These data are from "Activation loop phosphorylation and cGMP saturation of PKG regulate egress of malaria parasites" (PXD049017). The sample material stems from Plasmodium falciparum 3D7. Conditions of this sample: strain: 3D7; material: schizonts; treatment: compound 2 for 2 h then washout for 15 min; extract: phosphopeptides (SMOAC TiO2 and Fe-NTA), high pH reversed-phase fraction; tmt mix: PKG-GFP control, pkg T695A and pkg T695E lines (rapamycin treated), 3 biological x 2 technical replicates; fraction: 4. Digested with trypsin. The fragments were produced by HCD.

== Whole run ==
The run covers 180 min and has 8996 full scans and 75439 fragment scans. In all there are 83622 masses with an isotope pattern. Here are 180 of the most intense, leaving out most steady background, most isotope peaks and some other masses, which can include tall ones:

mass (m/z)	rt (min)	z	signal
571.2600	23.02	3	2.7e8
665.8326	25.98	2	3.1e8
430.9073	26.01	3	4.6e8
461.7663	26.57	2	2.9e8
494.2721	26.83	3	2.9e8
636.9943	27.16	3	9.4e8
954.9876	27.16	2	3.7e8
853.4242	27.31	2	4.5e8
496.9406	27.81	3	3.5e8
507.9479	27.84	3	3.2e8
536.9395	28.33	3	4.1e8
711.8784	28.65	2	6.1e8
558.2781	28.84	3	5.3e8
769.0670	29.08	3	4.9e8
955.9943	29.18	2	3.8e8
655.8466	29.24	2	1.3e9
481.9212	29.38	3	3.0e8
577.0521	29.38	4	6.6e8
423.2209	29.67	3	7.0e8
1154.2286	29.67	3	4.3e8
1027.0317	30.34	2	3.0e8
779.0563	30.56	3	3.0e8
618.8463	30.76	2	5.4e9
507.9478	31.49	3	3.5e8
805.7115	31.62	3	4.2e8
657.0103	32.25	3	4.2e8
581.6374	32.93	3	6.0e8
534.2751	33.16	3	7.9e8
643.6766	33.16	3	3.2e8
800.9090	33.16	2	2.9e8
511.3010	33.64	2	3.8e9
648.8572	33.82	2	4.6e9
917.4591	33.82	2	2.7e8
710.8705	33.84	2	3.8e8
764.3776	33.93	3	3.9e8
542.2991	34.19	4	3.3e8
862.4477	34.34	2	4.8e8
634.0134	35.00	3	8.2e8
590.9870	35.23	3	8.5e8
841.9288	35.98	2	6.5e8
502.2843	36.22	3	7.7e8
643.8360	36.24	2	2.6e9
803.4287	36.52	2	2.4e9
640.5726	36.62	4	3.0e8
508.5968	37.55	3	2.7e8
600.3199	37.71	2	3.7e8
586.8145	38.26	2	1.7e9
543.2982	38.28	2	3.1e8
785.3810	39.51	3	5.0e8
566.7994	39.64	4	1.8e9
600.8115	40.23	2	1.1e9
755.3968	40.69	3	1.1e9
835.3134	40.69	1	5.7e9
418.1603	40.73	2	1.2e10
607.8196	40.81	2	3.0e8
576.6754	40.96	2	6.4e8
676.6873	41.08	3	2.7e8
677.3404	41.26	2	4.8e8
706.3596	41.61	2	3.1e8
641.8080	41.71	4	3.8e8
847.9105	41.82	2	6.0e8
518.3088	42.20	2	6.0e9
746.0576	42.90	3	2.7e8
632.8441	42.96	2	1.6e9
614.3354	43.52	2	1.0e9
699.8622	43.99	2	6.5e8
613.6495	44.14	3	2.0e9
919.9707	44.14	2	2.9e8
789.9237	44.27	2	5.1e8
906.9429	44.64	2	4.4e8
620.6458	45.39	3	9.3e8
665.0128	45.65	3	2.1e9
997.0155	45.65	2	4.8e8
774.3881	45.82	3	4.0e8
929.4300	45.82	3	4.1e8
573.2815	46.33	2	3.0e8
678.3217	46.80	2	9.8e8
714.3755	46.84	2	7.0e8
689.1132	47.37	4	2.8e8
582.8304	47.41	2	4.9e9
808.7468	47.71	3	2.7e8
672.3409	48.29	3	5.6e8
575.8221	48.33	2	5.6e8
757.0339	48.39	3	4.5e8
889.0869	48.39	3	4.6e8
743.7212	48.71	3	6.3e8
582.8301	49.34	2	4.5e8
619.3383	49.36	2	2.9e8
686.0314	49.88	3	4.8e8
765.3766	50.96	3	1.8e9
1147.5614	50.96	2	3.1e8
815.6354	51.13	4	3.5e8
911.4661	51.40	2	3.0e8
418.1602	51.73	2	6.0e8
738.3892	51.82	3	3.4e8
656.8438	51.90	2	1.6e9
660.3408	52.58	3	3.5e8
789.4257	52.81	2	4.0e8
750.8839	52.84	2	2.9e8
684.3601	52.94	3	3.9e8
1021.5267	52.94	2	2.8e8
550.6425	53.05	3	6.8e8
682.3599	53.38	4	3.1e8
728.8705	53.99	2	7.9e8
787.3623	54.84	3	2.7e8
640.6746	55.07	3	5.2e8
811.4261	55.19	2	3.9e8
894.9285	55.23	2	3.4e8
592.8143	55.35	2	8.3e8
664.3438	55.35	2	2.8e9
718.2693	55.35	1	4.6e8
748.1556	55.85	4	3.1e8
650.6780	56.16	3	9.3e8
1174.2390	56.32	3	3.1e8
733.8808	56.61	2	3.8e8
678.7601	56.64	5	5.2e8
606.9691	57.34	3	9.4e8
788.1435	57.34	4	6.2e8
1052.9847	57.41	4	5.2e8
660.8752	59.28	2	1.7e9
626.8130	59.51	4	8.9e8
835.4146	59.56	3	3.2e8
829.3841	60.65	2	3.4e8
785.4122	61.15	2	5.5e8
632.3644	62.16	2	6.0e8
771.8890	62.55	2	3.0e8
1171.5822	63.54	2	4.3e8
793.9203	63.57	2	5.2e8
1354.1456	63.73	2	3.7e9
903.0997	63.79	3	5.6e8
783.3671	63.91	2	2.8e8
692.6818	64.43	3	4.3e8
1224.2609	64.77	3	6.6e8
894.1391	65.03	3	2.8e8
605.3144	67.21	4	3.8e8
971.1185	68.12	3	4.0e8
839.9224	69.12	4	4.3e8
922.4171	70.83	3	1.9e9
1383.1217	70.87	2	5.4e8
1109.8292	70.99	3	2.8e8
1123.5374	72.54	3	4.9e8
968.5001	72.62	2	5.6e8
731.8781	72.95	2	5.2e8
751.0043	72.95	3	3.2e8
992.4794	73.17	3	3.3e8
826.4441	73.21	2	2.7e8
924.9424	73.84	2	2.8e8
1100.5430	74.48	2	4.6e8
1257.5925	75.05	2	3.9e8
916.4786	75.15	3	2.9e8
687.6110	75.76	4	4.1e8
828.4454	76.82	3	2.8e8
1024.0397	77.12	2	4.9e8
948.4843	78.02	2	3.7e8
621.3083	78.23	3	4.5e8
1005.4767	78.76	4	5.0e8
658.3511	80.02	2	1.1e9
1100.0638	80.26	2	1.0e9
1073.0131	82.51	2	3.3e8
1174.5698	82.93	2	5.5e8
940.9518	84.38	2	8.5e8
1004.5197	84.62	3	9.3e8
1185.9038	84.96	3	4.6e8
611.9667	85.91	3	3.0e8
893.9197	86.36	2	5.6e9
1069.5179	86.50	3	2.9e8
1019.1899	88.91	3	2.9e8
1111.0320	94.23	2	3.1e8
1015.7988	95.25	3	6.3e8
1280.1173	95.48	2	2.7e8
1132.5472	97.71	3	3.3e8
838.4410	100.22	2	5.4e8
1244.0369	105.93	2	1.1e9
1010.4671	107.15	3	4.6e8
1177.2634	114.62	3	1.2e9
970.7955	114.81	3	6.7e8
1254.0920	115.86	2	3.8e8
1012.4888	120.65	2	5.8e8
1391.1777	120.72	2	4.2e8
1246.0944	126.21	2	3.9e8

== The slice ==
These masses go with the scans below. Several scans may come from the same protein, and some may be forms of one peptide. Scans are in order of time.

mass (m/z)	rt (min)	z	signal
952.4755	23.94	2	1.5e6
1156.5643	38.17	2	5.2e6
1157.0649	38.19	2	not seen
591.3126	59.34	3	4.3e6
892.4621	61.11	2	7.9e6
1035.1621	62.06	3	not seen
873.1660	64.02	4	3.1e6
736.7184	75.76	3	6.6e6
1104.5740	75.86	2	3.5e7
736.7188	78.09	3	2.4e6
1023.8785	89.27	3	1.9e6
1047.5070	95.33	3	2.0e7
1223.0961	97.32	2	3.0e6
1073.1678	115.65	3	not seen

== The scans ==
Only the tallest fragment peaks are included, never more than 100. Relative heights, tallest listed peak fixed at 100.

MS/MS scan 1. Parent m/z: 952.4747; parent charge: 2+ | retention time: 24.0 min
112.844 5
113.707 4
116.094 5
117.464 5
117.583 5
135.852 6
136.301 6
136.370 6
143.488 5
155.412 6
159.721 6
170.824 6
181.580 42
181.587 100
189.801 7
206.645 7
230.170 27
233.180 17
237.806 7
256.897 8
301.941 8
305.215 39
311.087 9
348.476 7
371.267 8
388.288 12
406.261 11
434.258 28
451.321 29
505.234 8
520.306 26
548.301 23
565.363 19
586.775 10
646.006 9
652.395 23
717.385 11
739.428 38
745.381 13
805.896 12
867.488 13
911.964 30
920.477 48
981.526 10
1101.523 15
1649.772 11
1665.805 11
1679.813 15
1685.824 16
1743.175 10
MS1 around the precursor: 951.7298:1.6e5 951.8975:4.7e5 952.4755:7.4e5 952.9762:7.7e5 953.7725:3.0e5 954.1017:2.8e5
Rank 1: [+304.2071]-ENM[+15.9949]NNNQSSNK[+304.2071] (99%)
Source protein: Uncharacterized protein (PF3D7_1036900, A0A143ZYL5)
Annotated peaks:
305.215 → tag ion
406.261 → a1
434.258 → b1
451.321 → y1
520.306 → a2
548.301 → b2
565.363 → y2
652.395 → y3
739.428 → y4
745.381 → b4-64
867.488 → y5
920.477 → precursor-64(2+)
981.526 → y6
1101.523 → b7-64

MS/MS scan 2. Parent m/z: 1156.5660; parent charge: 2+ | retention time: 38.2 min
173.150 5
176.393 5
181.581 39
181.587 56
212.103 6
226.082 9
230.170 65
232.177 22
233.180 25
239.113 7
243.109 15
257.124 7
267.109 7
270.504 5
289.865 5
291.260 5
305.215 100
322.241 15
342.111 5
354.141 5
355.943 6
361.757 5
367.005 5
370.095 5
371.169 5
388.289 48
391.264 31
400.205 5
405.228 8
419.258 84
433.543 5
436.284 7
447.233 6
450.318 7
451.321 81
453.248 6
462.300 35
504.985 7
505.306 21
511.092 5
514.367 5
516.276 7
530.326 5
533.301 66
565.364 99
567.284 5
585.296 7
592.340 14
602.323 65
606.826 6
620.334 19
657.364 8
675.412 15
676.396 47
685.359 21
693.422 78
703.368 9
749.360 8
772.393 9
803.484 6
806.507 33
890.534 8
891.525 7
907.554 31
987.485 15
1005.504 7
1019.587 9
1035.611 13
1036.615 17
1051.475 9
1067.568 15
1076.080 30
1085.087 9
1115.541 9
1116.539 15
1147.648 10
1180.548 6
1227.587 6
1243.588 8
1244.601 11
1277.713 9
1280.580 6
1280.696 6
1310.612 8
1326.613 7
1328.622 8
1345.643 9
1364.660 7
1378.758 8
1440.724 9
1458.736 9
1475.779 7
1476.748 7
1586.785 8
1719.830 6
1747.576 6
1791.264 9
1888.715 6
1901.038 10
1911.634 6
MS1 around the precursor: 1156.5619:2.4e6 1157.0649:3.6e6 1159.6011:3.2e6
Rank 1: [+304.2071]-NNSM[+15.9949]S[+79.9663]TNQQTIQNK[+304.2071] (90%); [+304.2071]-NNSM[+15.9949]ST[+79.9663]NQQTIQNK[+304.2071] (5%)
These differ only in where the modification sits.
Source protein: Uncharacterized protein (PF3D7_1036900, A0A143ZYL5)
Annotated peaks for the leading candidate:
243.109 → internal NQ
257.124 → internal QQ
305.215 → tag ion
371.169 → internal NQQ
391.264 → a1
419.258 → b1
451.321 → y1
505.306 → a2
516.276 → b2-17
533.301 → b2
565.364 → y2
592.340 → a3
602.323 → b3-18
620.334 → b3
675.412 → y3-18
676.396 → y3-17
693.422 → y3
703.368 → b4-64
749.360 → b4-18
806.507 → y4
890.534 → y5-17
907.554 → y5
1035.611 → y6
1036.615 → y6 13C
1051.475 → b7-98
1277.713 → y8
1378.758 → y9

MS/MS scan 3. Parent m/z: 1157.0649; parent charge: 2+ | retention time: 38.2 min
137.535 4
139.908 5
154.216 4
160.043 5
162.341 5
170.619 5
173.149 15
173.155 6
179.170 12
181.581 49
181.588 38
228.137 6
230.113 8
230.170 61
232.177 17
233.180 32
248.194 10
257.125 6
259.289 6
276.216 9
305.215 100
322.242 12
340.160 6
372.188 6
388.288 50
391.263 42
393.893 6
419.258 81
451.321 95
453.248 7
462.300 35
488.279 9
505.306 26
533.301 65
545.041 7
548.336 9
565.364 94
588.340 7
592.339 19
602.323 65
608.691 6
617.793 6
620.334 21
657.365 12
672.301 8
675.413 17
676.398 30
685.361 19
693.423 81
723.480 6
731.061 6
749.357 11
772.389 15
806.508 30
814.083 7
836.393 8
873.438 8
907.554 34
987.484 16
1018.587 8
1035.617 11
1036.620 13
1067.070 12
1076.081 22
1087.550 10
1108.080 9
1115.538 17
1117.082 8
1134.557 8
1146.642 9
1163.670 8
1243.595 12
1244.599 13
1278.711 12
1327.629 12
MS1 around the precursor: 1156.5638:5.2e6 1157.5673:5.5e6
Rank 1: [+304.2071]-NNSM[+15.9949]S[+79.9663]TNQQTIQNK[+304.2071] selected as M+1 (75%); [+304.2071]-NNSM[+15.9949]ST[+79.9663]NQQTIQNK[+304.2071] selected as M+1 (15%)
These differ only in where the modification sits.
Source protein: Uncharacterized protein (PF3D7_1036900, A0A143ZYL5)
Annotated peaks for the leading candidate:
230.113 → internal QT
257.125 → internal QQ
305.215 → tag ion
391.263 → a1
419.258 → b1
451.321 → y1
505.306 → a2
533.301 → b2
548.336 → y2-17
565.364 → y2
592.339 → a3
602.323 → b3-18
620.334 → b3
675.413 → y3-18
676.398 → y3-17
693.423 → y3
749.357 → b4-18
806.508 → y4
836.393 → b5-98
907.554 → y5
1018.587 → y6-17
1035.617 → y6
1036.620 → y6 13C
1146.642 → y7-17
1163.670 → y7

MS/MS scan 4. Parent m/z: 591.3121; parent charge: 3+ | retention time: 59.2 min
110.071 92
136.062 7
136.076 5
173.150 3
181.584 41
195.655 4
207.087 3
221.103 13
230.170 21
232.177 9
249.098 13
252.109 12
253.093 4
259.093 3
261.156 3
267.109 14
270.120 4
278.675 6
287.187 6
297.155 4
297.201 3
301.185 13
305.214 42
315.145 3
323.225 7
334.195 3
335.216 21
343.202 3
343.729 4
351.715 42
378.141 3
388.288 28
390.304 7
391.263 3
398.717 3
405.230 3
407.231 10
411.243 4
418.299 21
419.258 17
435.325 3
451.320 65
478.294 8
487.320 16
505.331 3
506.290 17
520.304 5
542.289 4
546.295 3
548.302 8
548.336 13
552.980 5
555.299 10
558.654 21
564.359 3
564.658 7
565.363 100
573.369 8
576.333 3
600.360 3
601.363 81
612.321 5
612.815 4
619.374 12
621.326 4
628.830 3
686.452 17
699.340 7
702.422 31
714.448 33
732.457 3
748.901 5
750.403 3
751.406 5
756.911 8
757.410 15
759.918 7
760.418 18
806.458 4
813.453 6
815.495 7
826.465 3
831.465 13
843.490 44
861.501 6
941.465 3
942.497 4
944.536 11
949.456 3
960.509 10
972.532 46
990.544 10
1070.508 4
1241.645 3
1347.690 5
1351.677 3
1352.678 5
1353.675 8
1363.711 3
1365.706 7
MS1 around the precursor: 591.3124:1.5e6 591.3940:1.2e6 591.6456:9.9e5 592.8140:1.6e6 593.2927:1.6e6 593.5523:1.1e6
Rank 1: [+304.2071]-IS[+79.9663]NLEEHNK[+304.2071] (99%)
Source protein: Uncharacterized protein (PF3D7_1036900, A0A143ZYL5)
Annotated peaks:
110.071 → immonium H
249.098 → internal EH-18
252.109 → internal HN
259.093 → internal EE
267.109 → internal EH
305.214 → tag ion
343.202 → y3-17(2+)
351.715 → y3(2+)
390.304 → a1
407.231 → y4-18(2+)
418.299 → b1
451.320 → y1
487.320 → b2-98
548.336 → y2-17
555.299 → b7-98(2+)
558.654 → precursor-98(3+)
565.363 → y2
601.363 → b3-98
612.321 → b8-98(2+)
628.830 → y8-98(2+)
699.340 → b3
702.422 → y3
714.448 → b4-98
813.453 → y4-18
831.465 → y4
843.490 → b5-98
941.465 → b5
942.497 → y5-18
960.509 → y5
972.532 → b6-98
1070.508 → b6

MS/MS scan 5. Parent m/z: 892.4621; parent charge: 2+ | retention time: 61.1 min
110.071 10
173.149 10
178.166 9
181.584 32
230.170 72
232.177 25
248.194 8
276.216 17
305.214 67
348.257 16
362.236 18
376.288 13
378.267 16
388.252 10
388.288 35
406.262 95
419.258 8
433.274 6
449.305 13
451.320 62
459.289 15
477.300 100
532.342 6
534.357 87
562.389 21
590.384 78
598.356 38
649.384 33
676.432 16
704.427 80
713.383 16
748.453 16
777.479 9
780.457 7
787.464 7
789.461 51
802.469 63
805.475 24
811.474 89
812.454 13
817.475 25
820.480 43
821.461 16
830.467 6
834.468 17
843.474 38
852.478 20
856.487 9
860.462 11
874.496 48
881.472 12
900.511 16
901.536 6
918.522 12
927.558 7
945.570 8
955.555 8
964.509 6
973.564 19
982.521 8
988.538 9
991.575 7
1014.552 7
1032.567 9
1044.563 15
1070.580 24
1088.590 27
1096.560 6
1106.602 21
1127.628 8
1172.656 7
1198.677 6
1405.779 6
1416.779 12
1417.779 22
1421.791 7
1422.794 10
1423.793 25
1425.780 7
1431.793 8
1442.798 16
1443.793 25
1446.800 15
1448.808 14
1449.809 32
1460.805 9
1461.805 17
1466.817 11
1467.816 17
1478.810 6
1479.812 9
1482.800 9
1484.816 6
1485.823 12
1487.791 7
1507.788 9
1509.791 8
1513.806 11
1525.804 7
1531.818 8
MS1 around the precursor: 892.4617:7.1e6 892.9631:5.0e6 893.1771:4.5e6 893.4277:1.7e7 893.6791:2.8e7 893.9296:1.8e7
Rank 1: [+304.2071]-TALNTS[+79.9663]VDM[+15.9949]K[+304.2071] (99%)
Source protein: Uncharacterized protein (PF3D7_1036900, A0A143ZYL5)
Annotated peaks:
305.214 → tag ion
378.267 → a1
406.262 → b1
449.305 → a2
451.320 → y1
459.289 → b2-18
477.300 → b2
534.357 → y2-64
562.389 → a3
590.384 → b3
598.356 → y2
649.384 → y3-64
676.432 → a4
704.427 → b4
713.383 → y3
748.453 → y4-64
777.479 → a5
787.464 → b5-18
805.475 → b5
812.454 → y4
843.474 → precursor-98(2+)
860.462 → precursor-64(2+)
874.496 → b6-98
881.472 → y5-98
973.564 → b7-98
982.521 → y6-98
1088.590 → b8-98
1096.560 → y7-98

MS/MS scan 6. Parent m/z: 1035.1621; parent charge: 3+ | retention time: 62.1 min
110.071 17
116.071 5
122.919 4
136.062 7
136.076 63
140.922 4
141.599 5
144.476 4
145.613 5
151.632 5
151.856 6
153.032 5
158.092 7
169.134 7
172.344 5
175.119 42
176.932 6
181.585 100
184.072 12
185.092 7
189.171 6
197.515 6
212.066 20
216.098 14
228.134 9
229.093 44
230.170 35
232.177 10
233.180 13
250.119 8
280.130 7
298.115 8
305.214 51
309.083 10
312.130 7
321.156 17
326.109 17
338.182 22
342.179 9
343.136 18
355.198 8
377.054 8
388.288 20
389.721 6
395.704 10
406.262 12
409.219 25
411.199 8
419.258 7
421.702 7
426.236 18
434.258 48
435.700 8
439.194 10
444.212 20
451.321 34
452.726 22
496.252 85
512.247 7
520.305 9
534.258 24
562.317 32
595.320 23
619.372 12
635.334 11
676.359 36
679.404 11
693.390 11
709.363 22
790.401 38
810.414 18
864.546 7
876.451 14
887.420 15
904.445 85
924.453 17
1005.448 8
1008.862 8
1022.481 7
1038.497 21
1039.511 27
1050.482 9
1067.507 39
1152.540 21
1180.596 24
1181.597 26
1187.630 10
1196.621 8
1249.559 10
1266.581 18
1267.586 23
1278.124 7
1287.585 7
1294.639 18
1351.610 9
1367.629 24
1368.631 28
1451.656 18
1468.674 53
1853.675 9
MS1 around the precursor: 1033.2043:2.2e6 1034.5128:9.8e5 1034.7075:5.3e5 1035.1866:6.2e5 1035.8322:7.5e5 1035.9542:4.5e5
Rank 1: [+304.2071]-EQNNNYLNNNITTNNNNTNVSAYR (99%)
Source protein: Uncharacterized protein (PF3D7_1036900, A0A143ZYL5)
Annotated peaks:
136.076 → immonium Y
158.092 → y1-17
175.119 → y1
216.098 → internal TN
228.134 → internal LN
229.093 → internal NN
305.214 → tag ion
321.156 → y2-17
338.182 → y2
342.179 → internal LNN
343.136 → internal NNN
406.262 → a1
409.219 → y3
434.258 → b1
496.252 → y4
562.317 → b2
595.320 → y5
676.359 → b3
709.363 → y6
790.401 → b4
810.414 → y7
876.451 → a5
887.420 → b5-17
904.445 → b5
924.453 → y8
1038.497 → y9
1039.511 → a6
1050.482 → b6-17
1067.507 → b6
1152.540 → y10
1180.596 → b7
1181.597 → b7 13C
1249.559 → y11-17
1266.581 → y11
1267.586 → y11 13C
1294.639 → b8
1367.629 → y12
1368.631 → y12 13C
1451.656 → y13-17
1468.674 → y13

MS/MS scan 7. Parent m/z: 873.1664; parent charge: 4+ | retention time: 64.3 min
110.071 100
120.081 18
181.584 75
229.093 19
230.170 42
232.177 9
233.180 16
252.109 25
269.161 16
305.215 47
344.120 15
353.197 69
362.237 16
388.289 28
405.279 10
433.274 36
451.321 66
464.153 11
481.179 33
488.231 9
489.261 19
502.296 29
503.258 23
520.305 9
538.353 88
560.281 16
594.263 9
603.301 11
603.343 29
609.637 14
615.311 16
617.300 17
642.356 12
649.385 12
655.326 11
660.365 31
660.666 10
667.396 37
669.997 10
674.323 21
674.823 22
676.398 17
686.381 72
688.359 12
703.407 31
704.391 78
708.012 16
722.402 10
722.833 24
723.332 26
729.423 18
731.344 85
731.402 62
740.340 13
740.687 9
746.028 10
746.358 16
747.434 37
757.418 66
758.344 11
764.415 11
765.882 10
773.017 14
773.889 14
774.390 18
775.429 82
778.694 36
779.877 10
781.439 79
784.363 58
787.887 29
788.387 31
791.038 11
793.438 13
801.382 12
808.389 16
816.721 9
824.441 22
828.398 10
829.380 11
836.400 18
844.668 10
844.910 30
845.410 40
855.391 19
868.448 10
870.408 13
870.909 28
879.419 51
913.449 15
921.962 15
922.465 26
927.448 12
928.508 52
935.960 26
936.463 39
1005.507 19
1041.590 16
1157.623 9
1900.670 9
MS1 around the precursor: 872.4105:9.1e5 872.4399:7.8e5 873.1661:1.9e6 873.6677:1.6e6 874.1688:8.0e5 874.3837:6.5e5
Rank 1: [+304.2071]-REDYHNNNNINS[+79.9663]IHNNDLFNESK[+304.2071] (99%)
Source protein: Uncharacterized protein (PF3D7_1036900, A0A143ZYL5)
Annotated peaks:
110.071 → immonium H
120.081 → immonium F
305.215 → tag ion
344.120 → internal NND
353.197 → b3(2+)
451.321 → y1
481.179 → internal HNND
503.258 → b5(2+)
538.353 → y2
560.281 → b6(2+)
617.300 → b7(2+)
649.385 → y3-18
667.396 → y3
674.323 → b8(2+)
674.823 → b8(2+) 13C
688.359 → b3-17
722.833 → b9-17(2+)
723.332 → b9-17(2+) 13C
731.344 → b9(2+)
764.415 → y4-17
781.439 → y4
787.887 → b10(2+)
788.387 → b10(2+) 13C
791.038 → y17(3+)
836.400 → b11-17(2+)
844.910 → b11(2+)
845.410 → b11(2+) 13C
868.448 → b4
879.419 → b12-98(2+)
928.508 → y5
935.960 → b13-98(2+)
936.463 → b13-98(2+) 13C
1005.507 → b5
1041.590 → y6

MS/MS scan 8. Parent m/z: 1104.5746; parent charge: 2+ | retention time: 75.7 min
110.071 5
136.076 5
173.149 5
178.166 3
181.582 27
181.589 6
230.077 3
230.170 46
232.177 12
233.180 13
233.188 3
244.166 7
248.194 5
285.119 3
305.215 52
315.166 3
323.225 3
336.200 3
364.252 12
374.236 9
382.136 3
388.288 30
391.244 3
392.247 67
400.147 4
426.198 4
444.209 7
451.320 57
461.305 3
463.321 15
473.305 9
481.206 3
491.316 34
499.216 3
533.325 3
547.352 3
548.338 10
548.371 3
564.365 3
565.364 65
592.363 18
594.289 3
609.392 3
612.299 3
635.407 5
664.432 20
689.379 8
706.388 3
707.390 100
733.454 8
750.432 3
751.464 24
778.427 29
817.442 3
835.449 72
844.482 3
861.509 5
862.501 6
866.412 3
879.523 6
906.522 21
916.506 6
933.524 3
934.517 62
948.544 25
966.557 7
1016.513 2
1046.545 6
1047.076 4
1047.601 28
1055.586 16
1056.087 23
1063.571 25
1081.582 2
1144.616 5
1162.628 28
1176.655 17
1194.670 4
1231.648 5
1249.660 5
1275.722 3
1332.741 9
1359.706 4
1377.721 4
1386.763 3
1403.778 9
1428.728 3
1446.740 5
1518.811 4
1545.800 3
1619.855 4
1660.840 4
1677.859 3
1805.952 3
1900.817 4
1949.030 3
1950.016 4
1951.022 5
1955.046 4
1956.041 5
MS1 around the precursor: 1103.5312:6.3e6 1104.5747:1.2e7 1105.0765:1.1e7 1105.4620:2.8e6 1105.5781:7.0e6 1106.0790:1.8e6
Rank 1: [+304.2071]-SVTDAGVIDS[+79.9663]QSVNK[+304.2071] (95%)
Source protein: Uncharacterized protein (PF3D7_1036900, A0A143ZYL5)
Annotated peaks:
305.215 → tag ion
315.166 → internal QSV
364.252 → a1
392.247 → b1
451.320 → y1
463.321 → a2
473.305 → b2-18
491.316 → b2
547.352 → y2-18
548.338 → y2-17
564.365 → a3
565.364 → y2
592.363 → b3
664.432 → y3
689.379 → b4-18
707.390 → b4
733.454 → y4-18
750.432 → a5
751.464 → y4
778.427 → b5
817.442 → b6-18
835.449 → b6
861.509 → y5-18
862.501 → y5-17
879.523 → y5
906.522 → a7
916.506 → b7-18
934.517 → b7
948.544 → y6-98
1047.601 → b8
1055.586 → precursor-98(2+)
1056.087 → precursor-98(2+) 13C
1063.571 → y7-98
1144.616 → b9-18
1162.628 → b9
1176.655 → y8-98
1231.648 → b10-98
1275.722 → y9-98
1332.741 → y10-98
1359.706 → b11-98
1403.778 → y11-98
1446.740 → b12-98
1518.811 → y12-98
1545.800 → b13-98
1619.855 → y13-98

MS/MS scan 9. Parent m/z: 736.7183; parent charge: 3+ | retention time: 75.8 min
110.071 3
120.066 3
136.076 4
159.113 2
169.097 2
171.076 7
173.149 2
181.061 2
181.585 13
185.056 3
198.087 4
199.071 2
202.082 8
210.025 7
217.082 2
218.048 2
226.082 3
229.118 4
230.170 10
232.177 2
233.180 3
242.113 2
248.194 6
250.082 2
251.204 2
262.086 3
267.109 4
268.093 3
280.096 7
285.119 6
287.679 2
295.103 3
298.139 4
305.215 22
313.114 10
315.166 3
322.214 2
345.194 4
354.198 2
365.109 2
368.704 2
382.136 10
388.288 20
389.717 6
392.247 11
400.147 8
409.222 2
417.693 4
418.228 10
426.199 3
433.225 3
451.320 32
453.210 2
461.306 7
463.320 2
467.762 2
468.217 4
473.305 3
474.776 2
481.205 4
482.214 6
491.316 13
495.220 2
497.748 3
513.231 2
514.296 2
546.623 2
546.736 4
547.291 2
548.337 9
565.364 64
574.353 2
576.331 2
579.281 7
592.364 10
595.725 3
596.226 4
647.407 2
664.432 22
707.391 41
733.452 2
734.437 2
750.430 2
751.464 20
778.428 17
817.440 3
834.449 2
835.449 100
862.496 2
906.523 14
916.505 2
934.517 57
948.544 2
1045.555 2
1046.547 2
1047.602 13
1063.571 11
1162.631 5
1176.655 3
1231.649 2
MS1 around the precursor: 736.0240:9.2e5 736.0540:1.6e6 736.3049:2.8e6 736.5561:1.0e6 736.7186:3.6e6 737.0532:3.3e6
The same neutral mass as scan 8, in a different charge state and at about the same time. Shared peaks include scan 8's b6, b7, b8, b9, y1, y2, y3 and y4.
Rank 1: [+304.2071]-SVTDAGVIDS[+79.9663]QSVNK[+304.2071] (99%)
Source protein: Uncharacterized protein (PF3D7_1036900, A0A143ZYL5)
Annotated peaks:
199.071 → internal TD-18
217.082 → internal TD
229.118 → internal ID
305.215 → tag ion
315.166 → internal QSV
392.247 → b1
451.320 → y1
463.320 → a2
473.305 → b2-18
474.776 → y6-98(2+)
491.316 → b2
548.337 → y2-17
565.364 → y2
574.353 → b3-18
592.364 → b3
647.407 → y3-17
664.432 → y3
707.391 → b4
733.452 → y4-18
734.437 → y4-17
750.430 → a5
751.464 → y4
778.428 → b5
817.440 → b6-18
835.449 → b6
862.496 → y5-17
906.523 → a7
916.505 → b7-18
934.517 → b7
948.544 → y6-98
1047.602 → b8
1063.571 → y7-98
1162.631 → b9
1176.655 → y8-98
1231.649 → b10-98

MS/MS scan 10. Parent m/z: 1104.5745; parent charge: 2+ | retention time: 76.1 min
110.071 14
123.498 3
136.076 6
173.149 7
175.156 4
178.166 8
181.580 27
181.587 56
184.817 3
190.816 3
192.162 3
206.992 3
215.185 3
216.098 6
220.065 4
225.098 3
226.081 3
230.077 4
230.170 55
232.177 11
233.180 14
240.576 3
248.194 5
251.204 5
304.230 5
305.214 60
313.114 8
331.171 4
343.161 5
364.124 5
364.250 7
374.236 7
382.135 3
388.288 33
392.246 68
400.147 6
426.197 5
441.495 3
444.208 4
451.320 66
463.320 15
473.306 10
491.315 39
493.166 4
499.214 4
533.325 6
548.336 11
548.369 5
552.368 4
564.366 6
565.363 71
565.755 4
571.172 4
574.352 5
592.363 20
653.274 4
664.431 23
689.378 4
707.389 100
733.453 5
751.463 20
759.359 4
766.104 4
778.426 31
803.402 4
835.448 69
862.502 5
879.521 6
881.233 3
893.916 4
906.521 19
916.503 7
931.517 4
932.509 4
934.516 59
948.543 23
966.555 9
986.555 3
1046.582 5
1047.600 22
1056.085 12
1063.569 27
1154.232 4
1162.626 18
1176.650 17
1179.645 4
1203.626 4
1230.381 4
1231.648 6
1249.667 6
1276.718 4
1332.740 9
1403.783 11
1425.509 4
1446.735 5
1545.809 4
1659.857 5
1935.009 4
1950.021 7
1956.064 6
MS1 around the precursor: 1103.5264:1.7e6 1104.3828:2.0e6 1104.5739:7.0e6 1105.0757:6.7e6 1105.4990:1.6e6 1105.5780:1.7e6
The same precursor as scan 8 and at about the same time. Shared peaks include scan 8's b7, b8, b9, y1, y2, y3, y4 and y5.
Rank 1: [+304.2071]-SVTDAGVIDS[+79.9663]QSVNK[+304.2071] (99%)
Source protein: Uncharacterized protein (PF3D7_1036900, A0A143ZYL5)
Annotated peaks:
216.098 → internal QS
305.214 → tag ion
343.161 → internal DAGV
364.250 → a1
392.246 → b1
451.320 → y1
463.320 → a2
473.306 → b2-18
491.315 → b2
548.336 → y2-17
564.366 → a3
565.363 → y2
574.352 → b3-18
592.363 → b3
664.431 → y3
689.378 → b4-18
707.389 → b4
733.453 → y4-18
751.463 → y4
778.426 → b5
835.448 → b6
862.502 → y5-17
879.521 → y5
906.521 → a7
916.503 → b7-18
934.516 → b7
948.543 → y6-98
1047.600 → b8
1063.569 → y7-98
1162.626 → b9
1176.650 → y8-98
1231.648 → b10-98
1332.740 → y10-98
1403.783 → y11-98
1446.735 → b12-98
1545.809 → b13-98
1659.857 → b14-98

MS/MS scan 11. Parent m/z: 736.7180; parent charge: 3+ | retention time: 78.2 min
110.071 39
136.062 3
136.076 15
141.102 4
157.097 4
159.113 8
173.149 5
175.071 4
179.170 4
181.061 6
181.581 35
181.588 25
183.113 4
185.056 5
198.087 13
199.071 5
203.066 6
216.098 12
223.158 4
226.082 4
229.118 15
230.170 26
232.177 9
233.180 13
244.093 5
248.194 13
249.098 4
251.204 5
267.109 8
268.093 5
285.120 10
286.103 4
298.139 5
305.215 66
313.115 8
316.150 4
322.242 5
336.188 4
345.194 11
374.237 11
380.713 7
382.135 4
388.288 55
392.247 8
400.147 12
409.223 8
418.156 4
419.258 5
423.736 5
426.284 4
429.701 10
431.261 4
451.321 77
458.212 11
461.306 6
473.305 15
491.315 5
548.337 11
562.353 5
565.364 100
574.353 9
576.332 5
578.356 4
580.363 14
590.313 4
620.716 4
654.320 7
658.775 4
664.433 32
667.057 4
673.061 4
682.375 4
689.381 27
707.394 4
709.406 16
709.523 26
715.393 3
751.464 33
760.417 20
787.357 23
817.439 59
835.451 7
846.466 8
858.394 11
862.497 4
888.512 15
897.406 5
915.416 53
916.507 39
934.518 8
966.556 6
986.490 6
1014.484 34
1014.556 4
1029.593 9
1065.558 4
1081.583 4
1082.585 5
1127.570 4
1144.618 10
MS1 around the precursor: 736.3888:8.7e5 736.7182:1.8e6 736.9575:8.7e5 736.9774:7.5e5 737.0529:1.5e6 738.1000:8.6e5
The same precursor as scan 9, but 2 min later. A modification may sit on another residue here, which would move the fragments between the two sites. The peaks in common include scan 9's b1, b2, y1, y2, y3 and y4.
Rank 1: [+304.2071]-SVT[+79.9663]DAGVIDSQSVNK[+304.2071] (85%); [+304.2071]-S[+79.9663]VTDAGVIDSQSVNK[+304.2071] (10%)
These differ only in where the modification sits.
Source protein: Uncharacterized protein (PF3D7_1036900, A0A143ZYL5)
Annotated peaks for the leading candidate:
157.097 → internal GV
175.071 → internal DS-28
185.056 → internal DS-18
198.087 → internal SQ-18
203.066 → internal DS
216.098 → internal SQ
229.118 → internal ID
244.093 → internal DAG
298.139 → internal IDS-18
305.215 → tag ion
316.150 → internal IDS
392.247 → b1
418.156 → internal DSQS
431.261 → y5-18(2+)
451.321 → y1
473.305 → b2-18
491.315 → b2
548.337 → y2-17
565.364 → y2
574.353 → b3-98
654.320 → b3-18
664.433 → y3
689.381 → b4-98
751.464 → y4
760.417 → b5-98
787.357 → b4
817.439 → b6-98
858.394 → b5
862.497 → y5-17
897.406 → b6-18
915.416 → b6
916.507 → b7-98
966.556 → y6
986.490 → a7
1014.484 → b7
1029.593 → b8-98
1081.583 → y7
1082.585 → y7 13C
1127.570 → b8
1144.618 → b9-98

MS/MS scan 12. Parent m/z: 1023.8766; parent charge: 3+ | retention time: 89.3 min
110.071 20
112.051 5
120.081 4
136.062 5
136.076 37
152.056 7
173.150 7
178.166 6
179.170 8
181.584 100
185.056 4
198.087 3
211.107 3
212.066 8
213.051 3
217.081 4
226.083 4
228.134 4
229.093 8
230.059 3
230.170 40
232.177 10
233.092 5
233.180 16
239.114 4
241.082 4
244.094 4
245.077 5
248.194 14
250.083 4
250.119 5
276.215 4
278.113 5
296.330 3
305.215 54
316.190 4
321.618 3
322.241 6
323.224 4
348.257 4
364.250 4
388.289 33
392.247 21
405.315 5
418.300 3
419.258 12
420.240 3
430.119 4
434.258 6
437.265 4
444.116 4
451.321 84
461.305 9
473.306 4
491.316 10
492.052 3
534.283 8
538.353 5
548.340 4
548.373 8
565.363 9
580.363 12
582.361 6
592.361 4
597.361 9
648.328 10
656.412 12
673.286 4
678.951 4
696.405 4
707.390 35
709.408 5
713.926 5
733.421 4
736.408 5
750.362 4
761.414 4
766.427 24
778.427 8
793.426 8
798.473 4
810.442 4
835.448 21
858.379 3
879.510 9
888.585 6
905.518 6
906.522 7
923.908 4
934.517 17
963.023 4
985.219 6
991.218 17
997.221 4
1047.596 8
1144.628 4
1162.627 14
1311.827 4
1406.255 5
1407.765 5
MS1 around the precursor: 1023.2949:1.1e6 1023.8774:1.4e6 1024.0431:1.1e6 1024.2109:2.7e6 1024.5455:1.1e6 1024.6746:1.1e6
Compared with scan 8, this peptide measures about 861.47 Da heavier. Shared peaks include scan 8's b3, b4, b5, b6, b7, b8, b9 and y1.
Rank 1: [+304.2071]-SVTDAGVIDS[+79.9663]QSVN[+0.9840]K[+304.2071]LGEEK[+304.2071] (90%)
Source protein: Uncharacterized protein (PF3D7_1036900, A0A143ZYL5)
Annotated peaks:
228.134 → internal AGV
244.094 → internal DAG
305.215 → tag ion
364.250 → a1
392.247 → b1
451.321 → y1
473.306 → b2-18
491.316 → b2
580.363 → y2
592.361 → b3
656.412 → y6(2+)
707.390 → b4
709.408 → y3
713.926 → y7(2+)
766.427 → y4
778.427 → b5
835.448 → b6
879.510 → y5
905.518 → y11-98(2+)
906.522 → a7
934.517 → b7
963.023 → y12-98(2+)
991.218 → precursor-98(3+)
1047.596 → b8
1144.628 → b9-18
1162.627 → b9

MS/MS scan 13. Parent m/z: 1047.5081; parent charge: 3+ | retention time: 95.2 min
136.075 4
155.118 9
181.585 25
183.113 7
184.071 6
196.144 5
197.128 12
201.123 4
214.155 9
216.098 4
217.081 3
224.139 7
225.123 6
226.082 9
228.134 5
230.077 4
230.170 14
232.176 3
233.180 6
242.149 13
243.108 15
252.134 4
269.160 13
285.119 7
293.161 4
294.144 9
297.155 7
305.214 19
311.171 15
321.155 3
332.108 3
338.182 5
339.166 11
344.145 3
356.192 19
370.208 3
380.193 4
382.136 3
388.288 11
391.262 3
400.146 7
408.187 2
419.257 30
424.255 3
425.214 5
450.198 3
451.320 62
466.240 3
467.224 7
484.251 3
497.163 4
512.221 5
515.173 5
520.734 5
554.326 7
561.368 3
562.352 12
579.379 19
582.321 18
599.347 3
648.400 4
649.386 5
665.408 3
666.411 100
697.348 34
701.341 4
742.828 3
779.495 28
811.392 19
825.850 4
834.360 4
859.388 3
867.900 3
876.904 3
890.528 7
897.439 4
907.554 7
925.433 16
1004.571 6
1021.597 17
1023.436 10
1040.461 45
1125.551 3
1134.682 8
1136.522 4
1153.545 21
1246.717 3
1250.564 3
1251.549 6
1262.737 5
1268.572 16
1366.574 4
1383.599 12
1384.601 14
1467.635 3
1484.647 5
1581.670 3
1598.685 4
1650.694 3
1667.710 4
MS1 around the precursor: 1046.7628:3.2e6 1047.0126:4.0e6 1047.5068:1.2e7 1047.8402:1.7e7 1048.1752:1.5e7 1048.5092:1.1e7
Rank 1: [+304.2071]-NYDNNDLDDTNS[+79.9663]IQLNQISQK[+304.2071] (99%)
Source protein: Uncharacterized protein (PF3D7_1036900, A0A143ZYL5)
Annotated peaks:
136.075 → immonium Y
183.113 → internal IS-18
201.123 → internal IS
214.155 → internal IQ-28
216.098 → internal TN
217.081 → internal DT
228.134 → internal LN
230.077 → internal DN
242.149 → internal IQ
243.108 → internal NQ
305.214 → tag ion
332.108 → internal DDT
344.145 → internal DLD
356.192 → internal QLN
391.262 → a1
419.257 → b1
451.320 → y1
484.251 → internal QLNQ
554.326 → a2
561.368 → y2-18
562.352 → y2-17
579.379 → y2
582.321 → b2
648.400 → y3-18
649.386 → y3-17
666.411 → y3
697.348 → b3
779.495 → y4
811.392 → b4
890.528 → y5-17
897.439 → a5
907.554 → y5
925.433 → b5
1004.571 → y6-17
1021.597 → y6
1023.436 → b6-17
1040.461 → b6
1125.551 → a7
1134.682 → y7
1136.522 → b7-17
1153.545 → b7
1250.564 → b8-18
1251.549 → b8-17
1262.737 → y8
1268.572 → b8
1366.574 → b9-17
1383.599 → b9
1384.601 → b9 13C
1484.647 → b10
1581.670 → b11-17
1598.685 → b11
1667.710 → b12-98

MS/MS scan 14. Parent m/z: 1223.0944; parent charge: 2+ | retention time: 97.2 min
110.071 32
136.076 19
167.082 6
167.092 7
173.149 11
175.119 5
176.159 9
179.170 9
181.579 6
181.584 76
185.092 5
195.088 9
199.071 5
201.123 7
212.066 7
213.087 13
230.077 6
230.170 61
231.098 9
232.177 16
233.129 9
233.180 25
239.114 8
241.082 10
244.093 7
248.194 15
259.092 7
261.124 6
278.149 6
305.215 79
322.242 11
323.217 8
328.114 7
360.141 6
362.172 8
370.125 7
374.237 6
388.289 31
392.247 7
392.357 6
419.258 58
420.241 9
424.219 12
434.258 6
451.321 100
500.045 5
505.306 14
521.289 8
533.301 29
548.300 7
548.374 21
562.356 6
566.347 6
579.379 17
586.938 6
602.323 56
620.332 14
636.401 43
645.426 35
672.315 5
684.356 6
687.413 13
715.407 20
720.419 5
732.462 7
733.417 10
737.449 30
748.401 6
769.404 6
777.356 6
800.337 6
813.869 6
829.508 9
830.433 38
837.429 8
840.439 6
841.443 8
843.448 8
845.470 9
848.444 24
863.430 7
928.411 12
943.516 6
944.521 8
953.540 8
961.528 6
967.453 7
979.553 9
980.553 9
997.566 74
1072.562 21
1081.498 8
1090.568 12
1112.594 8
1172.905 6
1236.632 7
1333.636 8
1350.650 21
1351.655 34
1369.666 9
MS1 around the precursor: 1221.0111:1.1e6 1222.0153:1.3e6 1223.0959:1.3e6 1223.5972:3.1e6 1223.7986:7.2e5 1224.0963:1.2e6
Rank 1: [+304.2071]-NNS[+79.9663]IDLEYDPYTGQK[+304.2071] (98%)
Source protein: Uncharacterized protein (PF3D7_1036900, A0A143ZYL5)
Annotated peaks:
136.076 → immonium Y
305.215 → tag ion
362.172 → internal PYT
419.258 → b1
451.321 → y1
505.306 → a2
533.301 → b2
562.356 → y2-17
579.379 → y2
602.323 → b3-98
636.401 → y3
715.407 → b4-98
720.419 → y4-17
737.449 → y4
830.433 → b5-98
928.411 → b5
943.516 → b6-98
979.553 → y6-18
980.553 → y6-18 13C
997.566 → y6
1072.562 → b7-98
1112.594 → y7
1350.650 → b9-98
1351.655 → b9-98 13C

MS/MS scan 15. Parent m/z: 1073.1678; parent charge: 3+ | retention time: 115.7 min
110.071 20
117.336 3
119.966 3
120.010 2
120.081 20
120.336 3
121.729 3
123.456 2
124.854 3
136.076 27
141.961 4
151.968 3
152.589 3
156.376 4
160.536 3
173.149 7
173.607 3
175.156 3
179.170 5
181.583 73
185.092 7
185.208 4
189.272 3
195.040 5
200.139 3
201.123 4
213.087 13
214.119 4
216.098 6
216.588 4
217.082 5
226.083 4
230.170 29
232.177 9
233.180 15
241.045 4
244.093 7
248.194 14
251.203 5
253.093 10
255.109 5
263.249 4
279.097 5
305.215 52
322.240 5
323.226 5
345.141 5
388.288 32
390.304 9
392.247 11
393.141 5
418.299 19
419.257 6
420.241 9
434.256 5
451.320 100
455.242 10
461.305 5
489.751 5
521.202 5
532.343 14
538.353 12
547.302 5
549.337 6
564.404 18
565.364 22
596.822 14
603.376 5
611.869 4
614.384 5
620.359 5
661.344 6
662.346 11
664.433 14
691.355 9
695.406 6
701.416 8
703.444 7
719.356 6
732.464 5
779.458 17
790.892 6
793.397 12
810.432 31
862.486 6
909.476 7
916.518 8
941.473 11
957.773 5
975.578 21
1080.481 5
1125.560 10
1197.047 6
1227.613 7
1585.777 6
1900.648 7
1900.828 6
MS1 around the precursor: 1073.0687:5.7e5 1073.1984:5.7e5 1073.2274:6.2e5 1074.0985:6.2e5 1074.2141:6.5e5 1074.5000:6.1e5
Rank 1: [+304.2071]-LNYDMT[+79.9663]TITEETNEFDHDVNK[+304.2071] (45%); [+304.2071]-LNYDMTT[+79.9663]ITEETNEFDHDVNK[+304.2071] (35%); [+304.2071]-LNYDMTTIT[+79.9663]EETNEFDHDVNK[+304.2071] (10%); [+304.2071]-LNYDMTTITEET[+79.9663]NEFDHDVNK[+304.2071] (5%)
These differ only in where the modification sits.
Source protein: Uncharacterized protein (PF3D7_1036900, A0A143ZYL5)
Annotated peaks for the leading candidate:
110.071 → immonium H
120.081 → immonium F
136.076 → immonium Y
305.215 → tag ion
345.141 → internal ETN
390.304 → a1
393.141 → internal NYD
418.299 → b1
451.320 → y1
532.343 → b2
565.364 → y2
664.433 → y3
695.406 → b3
779.458 → y4
810.432 → b4
916.518 → y5
941.473 → b5
1125.560 → b7-98

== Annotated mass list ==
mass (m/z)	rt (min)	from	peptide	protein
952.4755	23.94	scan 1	[+304.2071]-ENM[+15.9949]NNNQSSNK[+304.2071]	Uncharacterized protein (A0A143ZYL5)
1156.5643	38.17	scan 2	[+304.2071]-NNSM[+15.9949]S[+79.9663]TNQQTIQNK[+304.2071] (site uncertain)	Uncharacterized protein (A0A143ZYL5)
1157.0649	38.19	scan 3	[+304.2071]-NNSM[+15.9949]S[+79.9663]TNQQTIQNK[+304.2071] selected as M+1 (site uncertain)	Uncharacterized protein (A0A143ZYL5)
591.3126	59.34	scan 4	[+304.2071]-IS[+79.9663]NLEEHNK[+304.2071]	Uncharacterized protein (A0A143ZYL5)
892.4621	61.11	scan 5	[+304.2071]-TALNTS[+79.9663]VDM[+15.9949]K[+304.2071]	Uncharacterized protein (A0A143ZYL5)
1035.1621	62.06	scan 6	[+304.2071]-EQNNNYLNNNITTNNNNTNVSAYR	Uncharacterized protein (A0A143ZYL5)
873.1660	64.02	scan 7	[+304.2071]-REDYHNNNNINS[+79.9663]IHNNDLFNESK[+304.2071]	Uncharacterized protein (A0A143ZYL5)
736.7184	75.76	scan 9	[+304.2071]-SVTDAGVIDS[+79.9663]QSVNK[+304.2071]	Uncharacterized protein (A0A143ZYL5)
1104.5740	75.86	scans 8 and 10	[+304.2071]-SVTDAGVIDS[+79.9663]QSVNK[+304.2071]	Uncharacterized protein (A0A143ZYL5)
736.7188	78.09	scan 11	[+304.2071]-SVT[+79.9663]DAGVIDSQSVNK[+304.2071] (site uncertain)	Uncharacterized protein (A0A143ZYL5)
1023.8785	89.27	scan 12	[+304.2071]-SVTDAGVIDS[+79.9663]QSVN[+0.9840]K[+304.2071]LGEEK[+304.2071]	Uncharacterized protein (A0A143ZYL5)
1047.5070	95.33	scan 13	[+304.2071]-NYDNNDLDDTNS[+79.9663]IQLNQISQK[+304.2071]	Uncharacterized protein (A0A143ZYL5)
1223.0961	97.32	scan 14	[+304.2071]-NNS[+79.9663]IDLEYDPYTGQK[+304.2071]	Uncharacterized protein (A0A143ZYL5)
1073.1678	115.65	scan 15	[+304.2071]-LNYDMT[+79.9663]TITEETNEFDHDVNK[+304.2071] (site uncertain)	Uncharacterized protein (A0A143ZYL5)

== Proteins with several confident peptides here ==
- Scans 1, 2, 3, 4, 5, 6, 7, 8, 9, 10, 11, 12, 13, 14 and 15: 11 peptides of Uncharacterized protein (PF3D7_1036900, A0A143ZYL5). These scans cover residues 518-553, 587-595, 677-687, 689-708, 800-809, 985-1007, 1111-1131, 1452-1465 and 1557-1580 of its 1681 residues.